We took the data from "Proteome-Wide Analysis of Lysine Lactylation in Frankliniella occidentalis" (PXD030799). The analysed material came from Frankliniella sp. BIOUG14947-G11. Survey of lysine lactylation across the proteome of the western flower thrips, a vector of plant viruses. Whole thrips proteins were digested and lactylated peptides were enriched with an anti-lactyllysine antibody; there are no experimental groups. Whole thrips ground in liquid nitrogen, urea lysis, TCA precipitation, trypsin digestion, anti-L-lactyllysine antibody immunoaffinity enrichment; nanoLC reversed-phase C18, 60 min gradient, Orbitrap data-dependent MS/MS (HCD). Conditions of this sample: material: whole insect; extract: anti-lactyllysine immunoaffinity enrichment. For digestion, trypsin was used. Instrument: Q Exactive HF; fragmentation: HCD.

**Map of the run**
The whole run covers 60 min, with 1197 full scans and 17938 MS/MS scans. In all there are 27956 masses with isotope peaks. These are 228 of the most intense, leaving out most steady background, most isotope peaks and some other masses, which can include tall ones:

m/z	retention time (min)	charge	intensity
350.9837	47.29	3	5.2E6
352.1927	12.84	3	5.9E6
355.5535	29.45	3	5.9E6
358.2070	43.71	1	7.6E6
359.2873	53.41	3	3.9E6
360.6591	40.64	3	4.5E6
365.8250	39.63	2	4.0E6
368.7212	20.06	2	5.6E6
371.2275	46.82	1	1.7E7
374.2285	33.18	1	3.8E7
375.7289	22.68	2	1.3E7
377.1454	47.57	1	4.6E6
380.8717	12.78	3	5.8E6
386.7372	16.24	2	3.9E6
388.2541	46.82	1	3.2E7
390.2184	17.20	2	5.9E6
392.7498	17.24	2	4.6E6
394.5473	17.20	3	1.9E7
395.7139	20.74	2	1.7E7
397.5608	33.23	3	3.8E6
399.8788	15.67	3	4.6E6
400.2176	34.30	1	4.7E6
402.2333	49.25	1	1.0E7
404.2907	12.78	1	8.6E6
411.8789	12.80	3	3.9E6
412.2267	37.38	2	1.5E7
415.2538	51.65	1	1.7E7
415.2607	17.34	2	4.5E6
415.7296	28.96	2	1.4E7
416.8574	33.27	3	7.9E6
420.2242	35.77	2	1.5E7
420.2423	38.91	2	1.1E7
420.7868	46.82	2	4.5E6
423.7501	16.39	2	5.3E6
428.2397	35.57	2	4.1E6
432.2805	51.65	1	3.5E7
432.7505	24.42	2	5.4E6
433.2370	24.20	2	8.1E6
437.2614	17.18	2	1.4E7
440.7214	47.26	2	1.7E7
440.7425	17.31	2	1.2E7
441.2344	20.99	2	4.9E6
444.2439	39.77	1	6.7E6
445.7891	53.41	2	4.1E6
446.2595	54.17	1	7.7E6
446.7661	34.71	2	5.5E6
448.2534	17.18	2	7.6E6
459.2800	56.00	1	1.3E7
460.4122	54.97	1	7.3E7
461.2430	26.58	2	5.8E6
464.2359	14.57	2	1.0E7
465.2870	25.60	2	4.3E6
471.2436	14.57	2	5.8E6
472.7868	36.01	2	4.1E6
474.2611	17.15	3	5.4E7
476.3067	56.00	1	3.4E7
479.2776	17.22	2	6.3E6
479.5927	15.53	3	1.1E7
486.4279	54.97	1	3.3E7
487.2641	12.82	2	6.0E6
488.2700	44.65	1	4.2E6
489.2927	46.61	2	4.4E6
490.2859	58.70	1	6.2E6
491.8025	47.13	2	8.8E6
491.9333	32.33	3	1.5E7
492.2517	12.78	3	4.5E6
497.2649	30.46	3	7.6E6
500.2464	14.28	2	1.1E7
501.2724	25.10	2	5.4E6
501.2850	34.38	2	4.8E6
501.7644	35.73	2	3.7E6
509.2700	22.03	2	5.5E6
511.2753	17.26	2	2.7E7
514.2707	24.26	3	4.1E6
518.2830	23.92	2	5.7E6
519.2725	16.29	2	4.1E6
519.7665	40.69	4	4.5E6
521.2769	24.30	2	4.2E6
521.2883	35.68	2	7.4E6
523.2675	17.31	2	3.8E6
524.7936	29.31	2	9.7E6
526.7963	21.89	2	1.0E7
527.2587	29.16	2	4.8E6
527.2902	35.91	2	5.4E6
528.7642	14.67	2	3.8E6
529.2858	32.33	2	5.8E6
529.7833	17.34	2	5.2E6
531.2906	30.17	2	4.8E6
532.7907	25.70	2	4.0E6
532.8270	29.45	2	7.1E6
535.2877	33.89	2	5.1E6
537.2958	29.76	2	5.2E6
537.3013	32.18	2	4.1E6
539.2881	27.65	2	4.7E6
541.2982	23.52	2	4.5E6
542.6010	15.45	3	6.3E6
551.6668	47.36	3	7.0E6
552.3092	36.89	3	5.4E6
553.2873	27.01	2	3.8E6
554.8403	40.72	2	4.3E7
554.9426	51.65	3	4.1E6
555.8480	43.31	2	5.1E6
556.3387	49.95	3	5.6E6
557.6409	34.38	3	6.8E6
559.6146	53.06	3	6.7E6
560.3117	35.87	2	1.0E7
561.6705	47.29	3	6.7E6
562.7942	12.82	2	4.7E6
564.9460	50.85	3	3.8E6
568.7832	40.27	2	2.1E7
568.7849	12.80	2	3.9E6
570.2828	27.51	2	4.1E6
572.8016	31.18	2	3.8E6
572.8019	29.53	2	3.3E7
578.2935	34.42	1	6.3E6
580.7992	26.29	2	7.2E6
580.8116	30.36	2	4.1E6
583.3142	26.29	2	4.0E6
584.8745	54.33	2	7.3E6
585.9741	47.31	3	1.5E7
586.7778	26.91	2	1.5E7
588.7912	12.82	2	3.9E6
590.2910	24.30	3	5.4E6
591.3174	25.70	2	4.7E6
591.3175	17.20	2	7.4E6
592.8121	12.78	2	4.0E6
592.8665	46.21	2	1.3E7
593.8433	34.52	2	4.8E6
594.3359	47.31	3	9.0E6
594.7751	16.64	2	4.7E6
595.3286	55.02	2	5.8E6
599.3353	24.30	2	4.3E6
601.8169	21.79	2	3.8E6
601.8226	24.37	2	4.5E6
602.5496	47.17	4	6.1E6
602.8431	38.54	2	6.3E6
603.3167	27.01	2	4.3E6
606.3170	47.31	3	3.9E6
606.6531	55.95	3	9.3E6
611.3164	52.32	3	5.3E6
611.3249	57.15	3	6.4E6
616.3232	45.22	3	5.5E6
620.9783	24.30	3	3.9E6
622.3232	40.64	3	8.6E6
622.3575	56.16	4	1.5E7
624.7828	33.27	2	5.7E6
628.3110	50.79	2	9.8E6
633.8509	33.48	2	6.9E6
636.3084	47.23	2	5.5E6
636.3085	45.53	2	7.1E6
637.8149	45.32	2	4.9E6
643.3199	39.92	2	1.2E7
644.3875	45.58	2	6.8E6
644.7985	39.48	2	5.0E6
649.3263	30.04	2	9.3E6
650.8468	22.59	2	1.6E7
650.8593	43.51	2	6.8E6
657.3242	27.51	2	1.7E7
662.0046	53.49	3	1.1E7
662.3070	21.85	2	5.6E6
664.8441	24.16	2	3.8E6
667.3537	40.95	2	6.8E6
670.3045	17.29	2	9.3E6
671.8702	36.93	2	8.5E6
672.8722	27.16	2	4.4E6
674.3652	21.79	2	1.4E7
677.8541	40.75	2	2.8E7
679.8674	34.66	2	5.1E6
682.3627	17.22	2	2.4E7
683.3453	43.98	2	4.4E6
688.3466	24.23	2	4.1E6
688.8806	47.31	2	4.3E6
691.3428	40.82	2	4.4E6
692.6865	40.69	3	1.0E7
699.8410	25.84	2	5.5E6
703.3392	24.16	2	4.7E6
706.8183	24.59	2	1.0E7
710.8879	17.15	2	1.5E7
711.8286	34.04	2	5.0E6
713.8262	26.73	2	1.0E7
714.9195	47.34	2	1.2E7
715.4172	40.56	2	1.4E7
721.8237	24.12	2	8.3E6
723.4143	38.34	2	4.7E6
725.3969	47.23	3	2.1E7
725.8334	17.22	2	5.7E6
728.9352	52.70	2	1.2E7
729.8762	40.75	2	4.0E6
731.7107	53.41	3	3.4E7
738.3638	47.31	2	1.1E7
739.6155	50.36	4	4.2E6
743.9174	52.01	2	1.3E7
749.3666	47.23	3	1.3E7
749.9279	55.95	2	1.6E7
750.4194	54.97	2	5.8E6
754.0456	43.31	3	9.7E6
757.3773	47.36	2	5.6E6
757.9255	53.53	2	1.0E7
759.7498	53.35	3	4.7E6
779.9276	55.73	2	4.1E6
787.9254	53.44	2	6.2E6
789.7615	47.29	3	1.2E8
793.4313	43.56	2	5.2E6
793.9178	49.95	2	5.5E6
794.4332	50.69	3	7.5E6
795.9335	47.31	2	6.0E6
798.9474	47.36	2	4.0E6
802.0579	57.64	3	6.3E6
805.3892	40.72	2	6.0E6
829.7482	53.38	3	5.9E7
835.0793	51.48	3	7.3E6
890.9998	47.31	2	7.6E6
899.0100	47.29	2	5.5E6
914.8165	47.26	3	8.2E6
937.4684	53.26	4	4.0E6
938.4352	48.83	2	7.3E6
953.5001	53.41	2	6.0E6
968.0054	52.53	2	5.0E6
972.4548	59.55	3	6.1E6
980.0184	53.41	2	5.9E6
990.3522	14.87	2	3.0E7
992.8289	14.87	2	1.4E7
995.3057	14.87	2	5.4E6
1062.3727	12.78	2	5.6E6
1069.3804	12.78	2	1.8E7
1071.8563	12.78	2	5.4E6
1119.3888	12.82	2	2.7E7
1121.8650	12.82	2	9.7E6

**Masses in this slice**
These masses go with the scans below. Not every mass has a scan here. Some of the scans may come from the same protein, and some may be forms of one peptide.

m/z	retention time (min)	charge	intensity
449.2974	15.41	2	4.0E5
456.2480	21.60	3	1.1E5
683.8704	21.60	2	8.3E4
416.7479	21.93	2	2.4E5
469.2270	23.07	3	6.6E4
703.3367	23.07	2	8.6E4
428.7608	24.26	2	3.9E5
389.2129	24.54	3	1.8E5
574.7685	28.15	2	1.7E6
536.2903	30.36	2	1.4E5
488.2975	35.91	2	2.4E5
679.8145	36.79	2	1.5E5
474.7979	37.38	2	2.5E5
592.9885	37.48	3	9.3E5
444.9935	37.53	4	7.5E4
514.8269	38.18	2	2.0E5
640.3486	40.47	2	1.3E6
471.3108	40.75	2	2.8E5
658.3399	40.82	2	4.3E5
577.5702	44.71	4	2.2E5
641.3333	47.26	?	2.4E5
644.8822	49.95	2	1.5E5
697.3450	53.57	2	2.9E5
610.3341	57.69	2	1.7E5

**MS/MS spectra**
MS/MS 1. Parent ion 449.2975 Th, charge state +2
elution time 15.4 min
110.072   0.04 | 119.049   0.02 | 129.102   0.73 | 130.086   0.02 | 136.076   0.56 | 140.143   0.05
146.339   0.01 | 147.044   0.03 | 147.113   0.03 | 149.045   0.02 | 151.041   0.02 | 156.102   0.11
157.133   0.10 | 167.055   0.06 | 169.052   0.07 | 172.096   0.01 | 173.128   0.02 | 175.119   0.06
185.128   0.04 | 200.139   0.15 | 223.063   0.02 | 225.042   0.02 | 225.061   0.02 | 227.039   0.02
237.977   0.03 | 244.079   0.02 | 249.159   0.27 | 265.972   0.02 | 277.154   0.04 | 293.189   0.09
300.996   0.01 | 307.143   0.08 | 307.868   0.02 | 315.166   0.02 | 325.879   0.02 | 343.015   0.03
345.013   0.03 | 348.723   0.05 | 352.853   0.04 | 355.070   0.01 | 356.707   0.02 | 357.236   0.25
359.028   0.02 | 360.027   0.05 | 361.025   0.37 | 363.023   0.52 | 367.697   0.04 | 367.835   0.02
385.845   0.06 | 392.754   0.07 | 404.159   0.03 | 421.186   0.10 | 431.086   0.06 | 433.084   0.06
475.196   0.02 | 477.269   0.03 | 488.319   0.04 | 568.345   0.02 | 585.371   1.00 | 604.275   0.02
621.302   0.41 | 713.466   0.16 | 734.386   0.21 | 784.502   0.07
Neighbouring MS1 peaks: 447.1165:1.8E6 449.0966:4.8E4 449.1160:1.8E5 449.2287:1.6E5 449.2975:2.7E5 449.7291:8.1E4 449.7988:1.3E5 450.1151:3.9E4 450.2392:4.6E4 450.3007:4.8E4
Suggested sequence: LAKPK[+72.0211]LR (90%)
Source protein: Cytochrome c oxidase subunit 6C (KUF71_004954, A0AAE1HZI2, Frankliniella fusca)
Assignments:
- y(1), 175.119
- y(3), 488.319
- y(4), 585.371
- y(4)++, 293.189
- y(5), 713.466
- y(5)++, 357.236
- y(6), 784.502
- y(6)++, 392.754
- b(2), 185.128
- y(4)-NH3, 568.345
- y(5)-NH3++, 348.723
- a(2), 157.133

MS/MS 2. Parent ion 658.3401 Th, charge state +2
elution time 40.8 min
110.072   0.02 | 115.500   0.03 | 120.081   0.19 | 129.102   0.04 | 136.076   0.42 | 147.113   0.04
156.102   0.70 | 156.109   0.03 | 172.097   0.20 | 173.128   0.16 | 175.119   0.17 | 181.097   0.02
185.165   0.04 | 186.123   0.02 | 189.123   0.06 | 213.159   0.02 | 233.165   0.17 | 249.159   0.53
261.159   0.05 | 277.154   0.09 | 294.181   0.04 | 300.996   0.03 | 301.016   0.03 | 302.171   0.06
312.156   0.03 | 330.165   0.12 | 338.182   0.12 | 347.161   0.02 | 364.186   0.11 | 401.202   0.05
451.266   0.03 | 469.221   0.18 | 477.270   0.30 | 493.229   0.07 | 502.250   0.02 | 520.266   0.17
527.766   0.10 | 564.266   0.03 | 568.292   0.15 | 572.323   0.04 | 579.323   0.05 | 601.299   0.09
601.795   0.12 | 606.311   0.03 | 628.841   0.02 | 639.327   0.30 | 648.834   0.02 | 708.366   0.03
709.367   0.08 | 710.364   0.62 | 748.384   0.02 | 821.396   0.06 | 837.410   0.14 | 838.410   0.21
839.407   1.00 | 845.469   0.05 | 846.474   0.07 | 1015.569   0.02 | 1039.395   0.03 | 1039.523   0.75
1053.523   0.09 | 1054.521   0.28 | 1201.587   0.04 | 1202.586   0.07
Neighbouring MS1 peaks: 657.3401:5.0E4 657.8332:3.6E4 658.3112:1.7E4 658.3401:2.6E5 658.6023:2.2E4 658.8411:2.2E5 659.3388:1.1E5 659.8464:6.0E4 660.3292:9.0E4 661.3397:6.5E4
Suggested sequence: LYK[+72.0211]EAAVMYR (90%)
Source protein: Elongator complex protein 1 (LOC113206055, A0A6J1SAR8, Frankliniella occidentalis)
Assignments:
- y(1), 175.119
- y(2), 338.182
- y(3), 469.221
- y(4), 568.292
- y(5), 639.327
- y(6), 710.364
- y(7), 839.407
- y(8), 1039.523
- y(8)++, 520.266
- y(9), 1202.586
- y(9)++, 601.795
- b(2), 277.154
- b(3), 477.270
- b(4), 606.311
- b(6), 748.384
- y(7)-H2O, 821.396
- a(2), 249.159
- internal K[+72.0211]E-CO, 302.171
- internal K[+72.0211]E-H2O, 312.156
- internal K[+72.0211]E, 330.165
- internal YK[+72.0211], 364.186
- internal K[+72.0211]EA, 401.202
- internal YK[+72.0211]E, 493.229
- internal YK[+72.0211]EA, 564.266
- Imm-Y, 136.076

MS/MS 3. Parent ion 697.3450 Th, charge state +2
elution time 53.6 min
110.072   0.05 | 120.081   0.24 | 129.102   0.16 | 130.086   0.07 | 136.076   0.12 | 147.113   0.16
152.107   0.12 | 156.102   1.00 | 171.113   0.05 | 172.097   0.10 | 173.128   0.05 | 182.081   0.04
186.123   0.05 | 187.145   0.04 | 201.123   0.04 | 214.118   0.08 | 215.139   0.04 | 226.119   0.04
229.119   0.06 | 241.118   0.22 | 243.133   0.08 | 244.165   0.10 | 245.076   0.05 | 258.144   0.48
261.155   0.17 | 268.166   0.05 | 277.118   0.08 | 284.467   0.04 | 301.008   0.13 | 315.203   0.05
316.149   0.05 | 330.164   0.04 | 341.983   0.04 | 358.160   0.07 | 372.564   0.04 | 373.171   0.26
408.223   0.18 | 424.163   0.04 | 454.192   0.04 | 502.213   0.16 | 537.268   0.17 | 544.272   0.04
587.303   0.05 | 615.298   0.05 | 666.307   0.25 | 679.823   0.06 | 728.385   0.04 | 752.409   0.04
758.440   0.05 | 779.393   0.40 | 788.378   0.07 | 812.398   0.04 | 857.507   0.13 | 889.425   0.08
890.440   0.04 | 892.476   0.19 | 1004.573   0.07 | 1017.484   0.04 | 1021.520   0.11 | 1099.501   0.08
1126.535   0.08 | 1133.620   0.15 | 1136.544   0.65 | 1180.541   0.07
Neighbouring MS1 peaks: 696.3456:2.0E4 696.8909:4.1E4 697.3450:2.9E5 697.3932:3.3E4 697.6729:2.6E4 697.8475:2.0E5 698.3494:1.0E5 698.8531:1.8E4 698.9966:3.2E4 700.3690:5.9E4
Suggested sequence: GK[+72.0211]DEILEEFNK (90%)
Source protein: Heterogeneous nuclear ribonucleoprotein Q (KUF71_013549, A0AAE1LP97, Frankliniella fusca)
Assignments:
- y(1), 147.113
- y(2), 261.155
- y(3), 408.223
- y(4), 537.268
- y(5), 666.307
- y(6), 779.393
- y(7), 892.476
- y(8), 1021.520
- y(9), 1136.544
- b(2), 258.144
- b(3), 373.171
- b(4), 502.213
- b(5), 615.298
- b(6), 728.385
- y(1)-H2O, 129.102
- y(1)-NH3, 130.086
- b(2)-NH3, 241.118
- a(5), 587.303
- internal EI-CO, 215.139
- internal EI, 243.133
- internal DE, 245.076
- internal EF, 277.118
- internal K[+72.0211]D, 316.149
- internal DEI, 358.160
- Imm-F, 120.081

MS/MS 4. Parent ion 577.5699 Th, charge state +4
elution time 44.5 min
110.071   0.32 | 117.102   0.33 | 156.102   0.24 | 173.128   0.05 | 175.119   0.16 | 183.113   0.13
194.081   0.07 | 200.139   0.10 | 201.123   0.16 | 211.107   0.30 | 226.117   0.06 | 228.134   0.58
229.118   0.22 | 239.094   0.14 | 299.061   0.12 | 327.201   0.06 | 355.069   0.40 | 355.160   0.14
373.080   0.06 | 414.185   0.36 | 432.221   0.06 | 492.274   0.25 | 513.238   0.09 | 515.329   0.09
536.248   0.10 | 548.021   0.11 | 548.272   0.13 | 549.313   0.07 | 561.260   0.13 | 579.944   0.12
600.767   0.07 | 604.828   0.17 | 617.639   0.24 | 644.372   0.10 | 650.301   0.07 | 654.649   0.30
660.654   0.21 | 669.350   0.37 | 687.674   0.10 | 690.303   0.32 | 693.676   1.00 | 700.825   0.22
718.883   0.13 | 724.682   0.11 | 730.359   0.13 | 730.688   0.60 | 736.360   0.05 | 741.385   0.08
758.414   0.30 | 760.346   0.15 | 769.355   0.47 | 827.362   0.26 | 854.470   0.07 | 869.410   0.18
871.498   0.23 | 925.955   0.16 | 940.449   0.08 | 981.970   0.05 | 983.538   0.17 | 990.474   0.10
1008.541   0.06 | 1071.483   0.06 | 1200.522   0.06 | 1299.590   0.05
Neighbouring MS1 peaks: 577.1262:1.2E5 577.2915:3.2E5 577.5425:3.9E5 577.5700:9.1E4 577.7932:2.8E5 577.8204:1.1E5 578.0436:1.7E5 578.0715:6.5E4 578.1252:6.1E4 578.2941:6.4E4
Suggested sequence: HPIK[+72.0211]HQGLPQEVLNENLLR (35%); or anything else (65%)
Source protein: Alpha-S1-casein (CSN1S1, P02662, Bos taurus), a common contaminant, if the peptide is right
Assignments:
- y(1), 175.119
- y(4), 515.329
- y(5), 644.372
- y(6), 758.414
- y(7), 871.498
- b(8), 983.538
- b(8)++, 492.274
- b(10)++, 604.828
- b(11)++, 669.350
- b(12)++, 718.883
- y(6)-NH3, 741.385
- y(7)-NH3, 854.470
- internal VLN, 327.201
- internal PQE, 355.160
- Imm-H, 110.071

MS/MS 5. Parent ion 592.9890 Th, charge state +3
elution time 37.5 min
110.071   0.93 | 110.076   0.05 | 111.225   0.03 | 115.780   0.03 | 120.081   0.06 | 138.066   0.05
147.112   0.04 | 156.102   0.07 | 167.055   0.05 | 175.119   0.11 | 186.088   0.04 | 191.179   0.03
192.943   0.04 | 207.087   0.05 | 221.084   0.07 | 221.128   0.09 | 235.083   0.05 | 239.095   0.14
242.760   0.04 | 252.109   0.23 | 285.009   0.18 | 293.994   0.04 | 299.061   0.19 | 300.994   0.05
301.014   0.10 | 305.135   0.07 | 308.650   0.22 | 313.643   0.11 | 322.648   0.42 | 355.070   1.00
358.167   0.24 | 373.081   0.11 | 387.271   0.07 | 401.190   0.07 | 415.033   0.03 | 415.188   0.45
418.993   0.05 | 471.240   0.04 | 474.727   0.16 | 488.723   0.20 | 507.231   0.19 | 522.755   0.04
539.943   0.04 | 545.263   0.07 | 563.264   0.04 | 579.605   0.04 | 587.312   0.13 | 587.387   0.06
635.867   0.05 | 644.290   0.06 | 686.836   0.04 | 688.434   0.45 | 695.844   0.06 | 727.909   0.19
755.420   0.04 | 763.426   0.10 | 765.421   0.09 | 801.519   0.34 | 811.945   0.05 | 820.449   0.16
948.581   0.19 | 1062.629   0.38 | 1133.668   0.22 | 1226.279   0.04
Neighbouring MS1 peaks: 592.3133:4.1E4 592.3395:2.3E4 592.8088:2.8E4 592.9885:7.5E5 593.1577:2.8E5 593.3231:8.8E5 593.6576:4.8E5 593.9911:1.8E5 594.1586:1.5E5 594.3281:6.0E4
Suggested sequence: HNAPSHANFITK[+72.0211]LVR (90%)
Source protein: Probable aminopeptidase NPEPL1 (LOC113208749, A0A6J1SL79, Frankliniella occidentalis)
Assignments:
- y(1), 175.119
- y(3), 387.271
- y(4), 587.387
- y(5), 688.434
- y(6), 801.519
- y(7), 948.581
- y(8), 1062.629
- y(9), 1133.668
- y(10)++, 635.867
- y(12)++, 727.909
- y(13)++, 763.426
- y(14)++, 820.449
- b(2), 252.109
- b(5), 507.231
- b(6), 644.290
- b(6)++, 322.648
- b(7)++, 358.167
- b(8)++, 415.188
- b(9)++, 488.723
- b(10)++, 545.263
- b(12)++, 695.844
- b(2)-NH3, 235.083
- b(3)-H2O, 305.135
- b(6)-H2O++, 313.643
- b(12)-H2O++, 686.836
- p-NH3+++, 587.312
- internal NA, 186.088
- Imm-H, 110.071
- Imm-F, 120.081

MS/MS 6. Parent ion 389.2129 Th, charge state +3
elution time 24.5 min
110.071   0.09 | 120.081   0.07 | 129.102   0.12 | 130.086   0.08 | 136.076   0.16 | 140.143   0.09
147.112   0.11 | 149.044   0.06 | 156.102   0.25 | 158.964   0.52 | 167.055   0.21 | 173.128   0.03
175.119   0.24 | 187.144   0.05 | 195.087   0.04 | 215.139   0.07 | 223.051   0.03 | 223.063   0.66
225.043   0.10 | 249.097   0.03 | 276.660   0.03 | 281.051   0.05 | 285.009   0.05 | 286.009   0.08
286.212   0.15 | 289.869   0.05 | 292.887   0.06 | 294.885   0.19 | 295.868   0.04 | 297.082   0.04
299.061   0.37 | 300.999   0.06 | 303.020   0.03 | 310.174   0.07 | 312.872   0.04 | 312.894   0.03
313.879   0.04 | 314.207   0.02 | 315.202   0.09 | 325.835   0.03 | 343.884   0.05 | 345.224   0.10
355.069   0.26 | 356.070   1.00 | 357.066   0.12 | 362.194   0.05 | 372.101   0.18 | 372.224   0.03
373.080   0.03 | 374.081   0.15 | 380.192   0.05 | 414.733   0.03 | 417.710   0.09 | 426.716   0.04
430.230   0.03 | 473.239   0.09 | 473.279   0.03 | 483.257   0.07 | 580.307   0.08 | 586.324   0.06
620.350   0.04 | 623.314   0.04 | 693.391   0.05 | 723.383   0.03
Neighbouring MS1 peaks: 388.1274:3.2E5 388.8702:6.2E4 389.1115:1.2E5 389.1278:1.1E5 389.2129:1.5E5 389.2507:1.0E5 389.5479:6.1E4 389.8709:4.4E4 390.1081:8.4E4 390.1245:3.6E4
Suggested sequence: K[+72.0211]IEHLYYK (75%); or anything else (25%)
Source protein: Eukaryotic translation initiation factor 3 subunit C (LOC113206813, A0A6J1SDU7, Frankliniella occidentalis), if the peptide is right
Assignments:
- y(1), 147.112
- y(2), 310.174
- y(3), 473.239
- y(4), 586.324
- y(5), 723.383
- y(5)++, 362.194
- y(6)++, 426.716
- y(7)++, 483.257
- b(2), 314.207
- b(4), 580.307
- b(5), 693.391
- y(1)-H2O, 129.102
- y(1)-NH3, 130.086
- y(6)-H2O++, 417.710
- a(1), 173.128
- a(2), 286.212
- Imm-H, 110.071
- Imm-Y, 136.076

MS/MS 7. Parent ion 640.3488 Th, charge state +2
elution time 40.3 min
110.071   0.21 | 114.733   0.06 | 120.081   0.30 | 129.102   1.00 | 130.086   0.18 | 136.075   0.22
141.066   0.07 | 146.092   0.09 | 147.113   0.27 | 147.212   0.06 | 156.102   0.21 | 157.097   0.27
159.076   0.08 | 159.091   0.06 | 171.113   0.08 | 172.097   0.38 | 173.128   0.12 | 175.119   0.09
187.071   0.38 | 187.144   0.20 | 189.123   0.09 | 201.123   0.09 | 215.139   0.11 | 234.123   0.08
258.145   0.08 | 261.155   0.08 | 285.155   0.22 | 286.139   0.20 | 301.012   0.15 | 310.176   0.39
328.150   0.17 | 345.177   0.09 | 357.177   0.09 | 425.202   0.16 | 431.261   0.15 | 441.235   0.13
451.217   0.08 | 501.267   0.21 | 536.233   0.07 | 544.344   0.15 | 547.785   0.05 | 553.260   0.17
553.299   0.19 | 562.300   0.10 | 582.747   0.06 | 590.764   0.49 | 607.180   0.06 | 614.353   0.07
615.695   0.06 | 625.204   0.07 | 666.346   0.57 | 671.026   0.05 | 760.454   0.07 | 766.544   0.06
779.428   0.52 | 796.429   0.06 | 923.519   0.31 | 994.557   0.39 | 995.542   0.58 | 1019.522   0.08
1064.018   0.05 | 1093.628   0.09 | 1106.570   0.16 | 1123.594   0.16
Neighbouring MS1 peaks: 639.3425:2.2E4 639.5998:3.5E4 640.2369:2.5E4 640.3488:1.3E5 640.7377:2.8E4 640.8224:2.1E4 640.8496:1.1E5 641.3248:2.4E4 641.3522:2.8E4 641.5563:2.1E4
Suggested sequence: GEVSYK[+72.0211]LGLNK (90%)
Source protein: Cathepsin L (KUF71_013898, A0AAE1HQS0, Frankliniella fusca)
Assignments:
- y(1), 147.113
- y(2), 261.155
- y(4), 431.261
- y(5), 544.344
- y(8), 994.557
- y(9), 1093.628
- b(2), 187.071
- b(3), 286.139
- b(5), 536.233
- y(1)-H2O, 129.102
- y(1)-NH3, 130.086
- b(9)-H2O++, 501.267
- a(2), 159.076
- a(3), 258.145
- internal GLN, 285.155
- internal SYK[+72.0211], 451.217
- Imm-Y, 136.075

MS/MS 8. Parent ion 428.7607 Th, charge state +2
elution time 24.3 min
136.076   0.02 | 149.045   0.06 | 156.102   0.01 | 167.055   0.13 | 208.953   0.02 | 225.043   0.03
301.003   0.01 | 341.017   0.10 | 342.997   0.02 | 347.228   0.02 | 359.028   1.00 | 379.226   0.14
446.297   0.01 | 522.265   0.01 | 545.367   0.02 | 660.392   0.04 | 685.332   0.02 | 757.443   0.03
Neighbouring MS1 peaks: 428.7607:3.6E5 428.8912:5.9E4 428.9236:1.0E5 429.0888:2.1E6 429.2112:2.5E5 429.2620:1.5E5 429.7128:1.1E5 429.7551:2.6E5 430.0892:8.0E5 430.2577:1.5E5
Suggested sequence: VPDVVK[+72.0211]K (35%); or VPDVVKK[+72.0211] (5%); or anything else (60%)
Too few site-determining ions to place the modification firmly.
Source protein: Eukaryotic translation initiation factor 3 subunit L (LOC113203394, A0A6J1S3S9, Frankliniella occidentalis), if the peptide is right
Assignments (best match):
- y(2), 347.228
- y(3), 446.297
- y(4), 545.367
- y(5), 660.392
- y(6), 757.443
- y(6)++, 379.226

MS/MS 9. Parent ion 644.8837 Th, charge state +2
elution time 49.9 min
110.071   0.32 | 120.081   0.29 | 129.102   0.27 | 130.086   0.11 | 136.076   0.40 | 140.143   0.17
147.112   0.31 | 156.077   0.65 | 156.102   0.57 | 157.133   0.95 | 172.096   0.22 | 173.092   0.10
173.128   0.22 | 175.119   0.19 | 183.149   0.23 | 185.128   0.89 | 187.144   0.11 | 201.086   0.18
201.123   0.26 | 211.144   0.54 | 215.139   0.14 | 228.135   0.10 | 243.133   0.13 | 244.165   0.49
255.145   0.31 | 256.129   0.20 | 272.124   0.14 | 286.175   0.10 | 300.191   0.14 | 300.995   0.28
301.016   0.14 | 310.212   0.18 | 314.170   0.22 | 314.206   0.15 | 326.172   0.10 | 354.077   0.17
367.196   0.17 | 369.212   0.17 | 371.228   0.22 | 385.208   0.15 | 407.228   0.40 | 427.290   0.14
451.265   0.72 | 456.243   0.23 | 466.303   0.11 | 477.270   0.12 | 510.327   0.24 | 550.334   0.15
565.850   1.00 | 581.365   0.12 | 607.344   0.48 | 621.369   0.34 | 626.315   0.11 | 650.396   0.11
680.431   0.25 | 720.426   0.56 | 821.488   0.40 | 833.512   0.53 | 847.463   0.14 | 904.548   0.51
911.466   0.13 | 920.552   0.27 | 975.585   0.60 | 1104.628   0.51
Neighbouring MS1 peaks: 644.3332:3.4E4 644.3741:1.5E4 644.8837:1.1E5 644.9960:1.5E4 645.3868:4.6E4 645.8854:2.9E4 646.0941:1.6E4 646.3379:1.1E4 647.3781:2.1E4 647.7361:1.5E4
Suggested sequence: ALEAALIK[+72.0211]YPK (90%)
Source protein: DnaJ homolog subfamily C member 1 (LOC113209088, A0A6J1SUQ4, Frankliniella occidentalis)
Assignments:
- y(1), 147.112
- y(2), 244.165
- y(3), 407.228
- y(4), 607.344
- y(5), 720.426
- y(6), 833.512
- y(7), 904.548
- y(8), 975.585
- y(9), 1104.628
- b(2), 185.128
- b(3), 314.170
- b(4), 385.208
- b(5), 456.243
- y(1)-H2O, 129.102
- y(1)-NH3, 130.086
- b(4)-H2O, 367.196
- a(2), 157.133
- a(3), 286.175
- internal EA-CO, 173.092
- internal EA, 201.086
- internal LE-CO, 215.139
- internal LE, 243.133
- internal EAA, 272.124
- internal IK[+72.0211], 314.206
- internal LIK[+72.0211], 427.290
- internal IK[+72.0211]Y, 477.270
- Imm-Y, 136.076

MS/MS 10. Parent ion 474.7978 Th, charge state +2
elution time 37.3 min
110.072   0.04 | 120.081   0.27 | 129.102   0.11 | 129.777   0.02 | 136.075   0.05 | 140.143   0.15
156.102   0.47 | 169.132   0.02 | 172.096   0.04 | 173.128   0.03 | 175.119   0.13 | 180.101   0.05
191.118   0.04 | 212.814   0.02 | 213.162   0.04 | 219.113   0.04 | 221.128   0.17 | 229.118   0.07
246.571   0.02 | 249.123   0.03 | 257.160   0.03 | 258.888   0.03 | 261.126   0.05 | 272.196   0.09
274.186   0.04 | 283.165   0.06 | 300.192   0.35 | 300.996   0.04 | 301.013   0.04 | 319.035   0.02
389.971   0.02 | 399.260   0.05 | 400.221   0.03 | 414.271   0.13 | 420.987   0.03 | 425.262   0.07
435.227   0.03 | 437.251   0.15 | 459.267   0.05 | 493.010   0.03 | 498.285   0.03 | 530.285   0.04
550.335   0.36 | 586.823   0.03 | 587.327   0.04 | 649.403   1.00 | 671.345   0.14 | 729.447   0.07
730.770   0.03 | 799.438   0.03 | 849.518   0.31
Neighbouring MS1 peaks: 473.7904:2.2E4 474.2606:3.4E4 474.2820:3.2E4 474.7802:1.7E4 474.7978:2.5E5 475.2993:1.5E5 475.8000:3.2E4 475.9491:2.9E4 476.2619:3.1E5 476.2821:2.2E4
Suggested sequence: VK[+72.0211]VLYVR (90%)
Source protein: Heterogeneous nuclear ribonucleoprotein Q (KUF71_013549, A0AAE1LP97, Frankliniella fusca)
Assignments:
- y(1), 175.119
- y(2), 274.186
- y(3), 437.251
- y(4), 550.335
- y(5), 649.403
- y(6), 849.518
- y(6)++, 425.262
- b(2), 300.192
- b(3), 399.260
- y(2)-NH3, 257.160
- b(2)-NH3, 283.165
- a(2), 272.196
- Imm-Y, 136.075

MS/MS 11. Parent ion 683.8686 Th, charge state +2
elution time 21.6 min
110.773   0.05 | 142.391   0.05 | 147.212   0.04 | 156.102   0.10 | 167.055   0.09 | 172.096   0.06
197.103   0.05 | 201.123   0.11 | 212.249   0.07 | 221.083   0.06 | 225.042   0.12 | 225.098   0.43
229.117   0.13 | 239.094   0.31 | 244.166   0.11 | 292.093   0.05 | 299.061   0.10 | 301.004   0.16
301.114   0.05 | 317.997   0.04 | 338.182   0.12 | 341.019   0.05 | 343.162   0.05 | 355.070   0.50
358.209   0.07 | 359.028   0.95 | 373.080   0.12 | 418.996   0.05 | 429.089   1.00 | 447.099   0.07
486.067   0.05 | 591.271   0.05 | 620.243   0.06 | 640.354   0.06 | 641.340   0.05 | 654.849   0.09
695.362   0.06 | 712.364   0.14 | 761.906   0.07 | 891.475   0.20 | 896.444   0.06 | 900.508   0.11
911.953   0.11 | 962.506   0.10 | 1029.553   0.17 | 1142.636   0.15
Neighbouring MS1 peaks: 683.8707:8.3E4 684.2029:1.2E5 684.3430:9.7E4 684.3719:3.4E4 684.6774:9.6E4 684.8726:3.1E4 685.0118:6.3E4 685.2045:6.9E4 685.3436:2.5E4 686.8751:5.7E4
Suggested sequence: SHLEGK[+72.0211]TAINPK (85%); or anything else (15%)
Source protein: Ferrochelatase (LOC113211879, A0A6J1SZC7, Frankliniella occidentalis)
Assignments:
- y(2), 244.166
- y(3), 358.209
- y(8), 900.508
- y(9), 1029.553
- y(10), 1142.636
- y(11)++, 640.354
- b(2), 225.098
- b(3), 338.182
- b(8), 896.444
- a(2), 197.103

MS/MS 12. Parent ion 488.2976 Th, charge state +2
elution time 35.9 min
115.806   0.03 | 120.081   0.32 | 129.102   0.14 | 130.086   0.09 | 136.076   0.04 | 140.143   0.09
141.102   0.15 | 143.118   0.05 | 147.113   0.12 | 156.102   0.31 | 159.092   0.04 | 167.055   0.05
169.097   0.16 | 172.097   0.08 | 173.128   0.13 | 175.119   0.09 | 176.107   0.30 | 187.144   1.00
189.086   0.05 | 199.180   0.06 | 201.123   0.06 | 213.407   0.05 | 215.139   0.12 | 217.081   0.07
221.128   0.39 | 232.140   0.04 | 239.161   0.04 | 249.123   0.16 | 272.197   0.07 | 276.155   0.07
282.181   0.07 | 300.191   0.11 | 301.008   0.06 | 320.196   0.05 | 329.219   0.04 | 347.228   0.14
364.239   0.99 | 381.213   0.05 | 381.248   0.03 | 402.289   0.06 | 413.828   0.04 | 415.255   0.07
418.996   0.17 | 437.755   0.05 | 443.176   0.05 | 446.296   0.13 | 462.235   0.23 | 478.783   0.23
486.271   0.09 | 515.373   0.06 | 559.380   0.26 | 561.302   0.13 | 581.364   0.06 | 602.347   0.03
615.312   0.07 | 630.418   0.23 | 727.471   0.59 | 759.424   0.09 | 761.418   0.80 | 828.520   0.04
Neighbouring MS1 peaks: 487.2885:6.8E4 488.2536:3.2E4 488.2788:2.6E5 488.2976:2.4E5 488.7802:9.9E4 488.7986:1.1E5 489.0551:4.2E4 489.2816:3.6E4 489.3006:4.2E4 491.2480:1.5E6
Suggested sequence: FTPALVK[+72.0211]K (90%)
Source protein: Alpha-tocopherol transfer protein-like (LOC127750642, A0A9C6X427, Frankliniella occidentalis)
Assignments:
- y(1), 147.113
- y(2), 347.228
- y(3), 446.296
- y(4), 559.380
- y(5), 630.418
- y(6), 727.471
- y(6)++, 364.239
- y(7), 828.520
- b(2), 249.123
- y(1)-H2O, 129.102
- y(1)-NH3, 130.086
- y(2)-H2O, 329.219
- a(2), 221.128
- internal PAL, 282.181
- internal PALV, 381.248
- internal PALVK[+72.0211], 581.364
- Imm-F, 120.081

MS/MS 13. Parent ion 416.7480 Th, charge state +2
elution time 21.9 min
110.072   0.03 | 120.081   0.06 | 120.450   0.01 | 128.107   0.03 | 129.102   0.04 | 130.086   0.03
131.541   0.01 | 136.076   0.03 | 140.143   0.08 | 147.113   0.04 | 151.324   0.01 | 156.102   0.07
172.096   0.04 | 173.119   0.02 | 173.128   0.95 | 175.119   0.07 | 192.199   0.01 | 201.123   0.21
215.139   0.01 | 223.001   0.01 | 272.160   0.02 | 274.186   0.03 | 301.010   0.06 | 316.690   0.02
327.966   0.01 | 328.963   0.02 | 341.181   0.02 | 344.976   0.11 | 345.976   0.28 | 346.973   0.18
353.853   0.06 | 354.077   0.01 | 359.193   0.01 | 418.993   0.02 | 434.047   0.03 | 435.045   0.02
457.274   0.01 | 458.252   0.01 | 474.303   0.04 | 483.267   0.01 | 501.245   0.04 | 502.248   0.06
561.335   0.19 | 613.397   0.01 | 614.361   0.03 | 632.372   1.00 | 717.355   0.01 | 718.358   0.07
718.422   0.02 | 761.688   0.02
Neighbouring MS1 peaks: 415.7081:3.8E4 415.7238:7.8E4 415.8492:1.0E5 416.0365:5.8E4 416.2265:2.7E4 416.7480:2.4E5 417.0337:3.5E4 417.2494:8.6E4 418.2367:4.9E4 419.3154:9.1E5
Suggested sequence: SLASVK[+72.0211]R (85%); or anything else (15%)
Source protein: Mite allergen Der p 7 (KUF71_022871, A0AAE1H2J9, Frankliniella fusca)
Assignments:
- y(1), 175.119
- y(3), 474.303
- y(4), 561.335
- y(5), 632.372
- y(5)++, 316.690
- b(2), 201.123
- b(3), 272.160
- b(4), 359.193
- y(3)-NH3, 457.274
- y(5)-H2O, 614.361
- b(4)-H2O, 341.181
- a(2), 173.128

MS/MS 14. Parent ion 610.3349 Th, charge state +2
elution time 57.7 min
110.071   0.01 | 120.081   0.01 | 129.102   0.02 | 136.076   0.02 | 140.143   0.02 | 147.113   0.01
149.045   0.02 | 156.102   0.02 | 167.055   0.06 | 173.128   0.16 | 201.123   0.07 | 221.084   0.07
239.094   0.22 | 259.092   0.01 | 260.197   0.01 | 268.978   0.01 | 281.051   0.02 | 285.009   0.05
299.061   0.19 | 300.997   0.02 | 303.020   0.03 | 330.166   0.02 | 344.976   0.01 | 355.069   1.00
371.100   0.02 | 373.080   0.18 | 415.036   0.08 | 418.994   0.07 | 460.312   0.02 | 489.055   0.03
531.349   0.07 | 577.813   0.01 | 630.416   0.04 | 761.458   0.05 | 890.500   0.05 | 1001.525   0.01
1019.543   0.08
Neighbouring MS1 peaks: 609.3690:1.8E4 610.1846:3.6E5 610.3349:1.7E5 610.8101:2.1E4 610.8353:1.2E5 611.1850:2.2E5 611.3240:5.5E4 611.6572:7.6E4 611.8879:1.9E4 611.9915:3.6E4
Suggested sequence: ISEEMAVK[+72.0211]LK (90%)
Source protein: Uncharacterized protein LOC113212550 (LOC113212550, A0A6J1T1G3, Frankliniella occidentalis)
Assignments:
- y(1), 147.113
- y(2), 260.197
- y(3), 460.312
- y(5), 630.416
- y(6), 761.458
- y(7), 890.500
- y(8), 1019.543
- b(2), 201.123
- b(3), 330.166
- y(1)-H2O, 129.102
- y(8)-H2O, 1001.525
- a(2), 173.128

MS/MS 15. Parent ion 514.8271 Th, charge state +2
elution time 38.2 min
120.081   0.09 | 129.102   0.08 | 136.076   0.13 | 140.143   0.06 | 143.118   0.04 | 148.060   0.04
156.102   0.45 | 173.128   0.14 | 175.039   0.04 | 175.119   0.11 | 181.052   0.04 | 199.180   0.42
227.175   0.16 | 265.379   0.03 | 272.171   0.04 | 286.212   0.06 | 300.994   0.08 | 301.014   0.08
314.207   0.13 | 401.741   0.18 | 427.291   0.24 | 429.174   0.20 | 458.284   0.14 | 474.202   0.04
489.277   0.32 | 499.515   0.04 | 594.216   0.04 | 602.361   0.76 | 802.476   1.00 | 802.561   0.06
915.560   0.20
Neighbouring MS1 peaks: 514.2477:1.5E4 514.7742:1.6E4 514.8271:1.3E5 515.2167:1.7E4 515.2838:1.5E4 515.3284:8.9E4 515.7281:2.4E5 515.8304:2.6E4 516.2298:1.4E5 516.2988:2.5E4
Suggested sequence: ILK[+72.0211]LSQVR (90%)
Source protein: Uncharacterized protein LOC113214703 (LOC113214703, A0A6J1TGI8, Frankliniella occidentalis)
Assignments:
- y(1), 175.119
- y(4), 489.277
- y(5), 602.361
- y(6), 802.476
- y(6)++, 401.741
- y(7), 915.560
- y(7)++, 458.284
- b(2), 227.175
- b(3), 427.291
- b(5)++, 314.207
- a(2), 199.180

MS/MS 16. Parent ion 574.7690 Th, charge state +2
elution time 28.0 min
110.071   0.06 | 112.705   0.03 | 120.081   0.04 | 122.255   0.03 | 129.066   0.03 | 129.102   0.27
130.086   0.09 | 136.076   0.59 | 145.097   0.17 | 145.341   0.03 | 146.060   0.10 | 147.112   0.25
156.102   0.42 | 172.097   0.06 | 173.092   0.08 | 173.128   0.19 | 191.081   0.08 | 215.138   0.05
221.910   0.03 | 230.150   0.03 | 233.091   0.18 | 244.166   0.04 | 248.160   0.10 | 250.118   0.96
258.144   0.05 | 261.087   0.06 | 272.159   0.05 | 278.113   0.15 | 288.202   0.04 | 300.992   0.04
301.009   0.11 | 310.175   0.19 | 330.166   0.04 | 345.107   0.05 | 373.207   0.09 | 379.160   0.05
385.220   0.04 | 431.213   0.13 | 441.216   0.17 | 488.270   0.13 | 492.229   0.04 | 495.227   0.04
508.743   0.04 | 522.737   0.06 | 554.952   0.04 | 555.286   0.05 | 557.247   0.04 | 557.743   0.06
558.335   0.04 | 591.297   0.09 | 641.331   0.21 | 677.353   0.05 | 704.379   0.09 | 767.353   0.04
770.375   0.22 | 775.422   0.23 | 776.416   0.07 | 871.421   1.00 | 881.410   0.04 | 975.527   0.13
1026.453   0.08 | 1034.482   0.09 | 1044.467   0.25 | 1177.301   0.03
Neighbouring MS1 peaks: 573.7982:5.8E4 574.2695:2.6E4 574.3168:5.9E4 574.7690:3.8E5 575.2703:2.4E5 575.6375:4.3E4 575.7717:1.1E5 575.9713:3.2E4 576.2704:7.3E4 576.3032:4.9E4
Suggested sequence: NYTEK[+72.0211]MYK (90%)
Source protein: Eukaryotic translation initiation factor 3 subunit L (LOC113203394, A0A6J1S3S9, Frankliniella occidentalis)
Assignments:
- y(1), 147.112
- y(2), 310.175
- y(3), 441.216
- y(4), 641.331
- y(5), 770.375
- y(6), 871.421
- y(7), 1034.482
- b(2), 278.113
- b(3), 379.160
- y(1)-H2O, 129.102
- y(1)-NH3, 130.086
- y(7)-H2O++, 508.743
- b(2)-NH3, 261.087
- a(2), 250.118
- internal EK[+72.0211], 330.166
- internal TEK[+72.0211], 431.213
- internal K[+72.0211]MY, 495.227
- Imm-Y, 136.076

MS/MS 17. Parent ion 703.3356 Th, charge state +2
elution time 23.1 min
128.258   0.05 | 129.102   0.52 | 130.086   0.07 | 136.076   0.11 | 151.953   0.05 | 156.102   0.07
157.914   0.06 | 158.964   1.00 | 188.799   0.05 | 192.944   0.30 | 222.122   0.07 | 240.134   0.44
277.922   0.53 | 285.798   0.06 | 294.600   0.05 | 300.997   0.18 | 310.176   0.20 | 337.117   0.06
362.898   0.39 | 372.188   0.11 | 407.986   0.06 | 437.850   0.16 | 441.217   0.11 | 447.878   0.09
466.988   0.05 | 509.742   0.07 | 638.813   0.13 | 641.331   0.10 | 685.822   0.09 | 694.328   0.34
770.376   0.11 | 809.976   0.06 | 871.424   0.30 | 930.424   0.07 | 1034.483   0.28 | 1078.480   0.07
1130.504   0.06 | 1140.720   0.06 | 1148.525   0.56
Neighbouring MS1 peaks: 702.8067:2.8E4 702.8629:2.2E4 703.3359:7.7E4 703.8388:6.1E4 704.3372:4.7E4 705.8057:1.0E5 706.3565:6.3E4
Against scan 16, the neutral mass is about 257.13 Da heavier. Shared peaks include that scan's y(2), y(3), y(4), y(5), y(6) and y(7).
Suggested sequence: EKNYTEK[+72.0211]MYK (90%)
Source protein: Eukaryotic translation initiation factor 3 subunit L (LOC113203394, A0A6J1S3S9, Frankliniella occidentalis)
Assignments:
- y(2), 310.176
- y(3), 441.217
- y(4), 641.331
- y(5), 770.376
- y(6), 871.424
- y(7), 1034.483
- y(8), 1148.525
- y(9)++, 638.813
- b(3), 372.188
- y(1)-H2O, 129.102
- y(1)-NH3, 130.086
- b(2)-H2O, 240.134
- b(8)-H2O, 1078.480
- p-H2O++, 694.328
- Imm-Y, 136.076

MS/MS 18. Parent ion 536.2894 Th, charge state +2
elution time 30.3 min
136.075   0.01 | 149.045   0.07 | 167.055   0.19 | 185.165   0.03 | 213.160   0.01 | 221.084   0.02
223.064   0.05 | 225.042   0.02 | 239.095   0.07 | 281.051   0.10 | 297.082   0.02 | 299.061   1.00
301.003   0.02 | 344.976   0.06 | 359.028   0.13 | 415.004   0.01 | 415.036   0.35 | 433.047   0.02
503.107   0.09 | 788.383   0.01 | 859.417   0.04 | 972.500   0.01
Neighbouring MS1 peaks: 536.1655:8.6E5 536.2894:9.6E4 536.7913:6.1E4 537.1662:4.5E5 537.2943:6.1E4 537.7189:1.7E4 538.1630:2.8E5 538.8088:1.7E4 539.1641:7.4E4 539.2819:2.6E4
Suggested sequence: VLAKYYDK[+72.0211] (25%); or VLAK[+72.0211]YYDK (15%); or anything else (60%)
Too few site-determining ions to place the modification firmly.
Source protein: Coatomer subunit zeta (LOC113209261, A0A6J1ST15, Frankliniella occidentalis), if the peptide is right
Assignments (best match):
- y(5), 788.383
- y(6), 859.417
- y(7), 972.500
- b(2), 213.160
- a(2), 185.165
- Imm-Y, 136.075

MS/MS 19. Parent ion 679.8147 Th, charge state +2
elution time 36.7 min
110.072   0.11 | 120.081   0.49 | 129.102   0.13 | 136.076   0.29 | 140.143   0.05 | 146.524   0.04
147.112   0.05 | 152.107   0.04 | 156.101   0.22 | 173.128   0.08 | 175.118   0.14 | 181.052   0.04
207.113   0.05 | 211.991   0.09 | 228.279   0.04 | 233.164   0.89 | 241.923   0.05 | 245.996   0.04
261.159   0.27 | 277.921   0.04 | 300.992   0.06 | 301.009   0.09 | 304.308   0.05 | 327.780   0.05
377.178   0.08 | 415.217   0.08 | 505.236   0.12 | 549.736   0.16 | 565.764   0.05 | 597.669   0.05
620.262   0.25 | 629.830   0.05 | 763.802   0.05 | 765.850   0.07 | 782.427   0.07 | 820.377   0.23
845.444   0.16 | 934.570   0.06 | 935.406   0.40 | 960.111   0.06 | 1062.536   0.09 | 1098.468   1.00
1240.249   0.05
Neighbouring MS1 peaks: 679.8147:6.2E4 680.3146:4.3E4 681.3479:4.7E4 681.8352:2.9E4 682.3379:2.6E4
Suggested sequence: FIYDK[+72.0211]DQSDR (90%)
Source protein: Eukaryotic translation initiation factor 3 subunit C (LOC113206813, A0A6J1SDU7, Frankliniella occidentalis)
Assignments:
- y(1), 175.118
- y(3), 377.178
- y(4), 505.236
- y(5), 620.262
- y(6), 820.377
- y(7), 935.406
- y(8), 1098.468
- y(8)++, 549.736
- b(2), 261.159
- a(2), 233.164
- Imm-F, 120.081
- Imm-Y, 136.076

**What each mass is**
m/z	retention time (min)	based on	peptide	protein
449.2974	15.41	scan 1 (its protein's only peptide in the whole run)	LAKPK[+72.0211]LR	Cytochrome c oxidase subunit 6C (A0AAE1HZI2) (rests on one peptide)
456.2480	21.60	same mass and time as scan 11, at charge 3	SHLEGK[+72.0211]TAINPK	Ferrochelatase (A0A6J1SZC7)
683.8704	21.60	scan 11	SHLEGK[+72.0211]TAINPK	Ferrochelatase (A0A6J1SZC7)
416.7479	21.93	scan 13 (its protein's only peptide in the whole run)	SLASVK[+72.0211]R	Mite allergen Der p 7 (A0AAE1H2J9) (rests on one peptide)
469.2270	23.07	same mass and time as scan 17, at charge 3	EKNYTEK[+72.0211]MYK	Eukaryotic translation initiation factor 3 subunit L (A0A6J1S3S9)
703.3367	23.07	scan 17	EKNYTEK[+72.0211]MYK	Eukaryotic translation initiation factor 3 subunit L (A0A6J1S3S9)
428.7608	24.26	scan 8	VPDVVK[+72.0211]K (only a guess)	Eukaryotic translation initiation factor 3 subunit L (A0A6J1S3S9), if the peptide is right
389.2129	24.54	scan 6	K[+72.0211]IEHLYYK (uncertain)	Eukaryotic translation initiation factor 3 subunit C (A0A6J1SDU7), if the peptide is right
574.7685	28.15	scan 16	NYTEK[+72.0211]MYK	Eukaryotic translation initiation factor 3 subunit L (A0A6J1S3S9)
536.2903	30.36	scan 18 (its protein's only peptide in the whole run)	VLAKYYDK[+72.0211] (only a guess)	Coatomer subunit zeta (A0A6J1ST15), if the peptide is right (rests on one peptide)
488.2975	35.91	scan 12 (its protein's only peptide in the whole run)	FTPALVK[+72.0211]K	Alpha-tocopherol transfer protein-like (A0A9C6X427) (rests on one peptide)
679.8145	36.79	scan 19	FIYDK[+72.0211]DQSDR	Eukaryotic translation initiation factor 3 subunit C (A0A6J1SDU7)
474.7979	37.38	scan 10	VK[+72.0211]VLYVR	Heterogeneous nuclear ribonucleoprotein Q (A0AAE1LP97)
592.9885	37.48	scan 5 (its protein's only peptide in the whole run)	HNAPSHANFITK[+72.0211]LVR	Probable aminopeptidase NPEPL1 (A0A6J1SL79) (rests on one peptide)
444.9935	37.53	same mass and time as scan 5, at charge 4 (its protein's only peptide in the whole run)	HNAPSHANFITK[+72.0211]LVR	Probable aminopeptidase NPEPL1 (A0A6J1SL79) (rests on one peptide)
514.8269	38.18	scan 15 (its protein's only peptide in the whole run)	ILK[+72.0211]LSQVR	Uncharacterized protein LOC113214703 (A0A6J1TGI8) (rests on one peptide)
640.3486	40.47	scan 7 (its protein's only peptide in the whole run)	GEVSYK[+72.0211]LGLNK	Cathepsin L (A0AAE1HQS0) (rests on one peptide)
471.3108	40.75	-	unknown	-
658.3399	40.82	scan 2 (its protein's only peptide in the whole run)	LYK[+72.0211]EAAVMYR	Elongator complex protein 1 (A0A6J1SAR8) (rests on one peptide)
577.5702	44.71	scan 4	HPIK[+72.0211]HQGLPQEVLNENLLR (only a guess)	CSN1S1 of Bos taurus, a contaminant, if the peptide is right
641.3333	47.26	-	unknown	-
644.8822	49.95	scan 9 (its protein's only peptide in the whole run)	ALEAALIK[+72.0211]YPK	DnaJ homolog subfamily C member 1 (A0A6J1SUQ4) (rests on one peptide)
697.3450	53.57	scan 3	GK[+72.0211]DEILEEFNK	Heterogeneous nuclear ribonucleoprotein Q (A0AAE1LP97)
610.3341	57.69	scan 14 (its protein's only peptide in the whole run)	ISEEMAVK[+72.0211]LK	Uncharacterized protein LOC113212550 (A0A6J1T1G3) (rests on one peptide)

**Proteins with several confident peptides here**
- Scans 3 and 10: 2 peptides of Heterogeneous nuclear ribonucleoprotein Q (KUF71_013549, A0AAE1LP97, Frankliniella fusca). These scans cover residues 254-264 and 336-342 of its 470 residues.
- Scans 16 and 17: 2 peptides of Eukaryotic translation initiation factor 3 subunit L (LOC113203394, A0A6J1S3S9, Frankliniella occidentalis). These scans cover residues 361-370 of its 546 residues. Scan 8 may belong here too.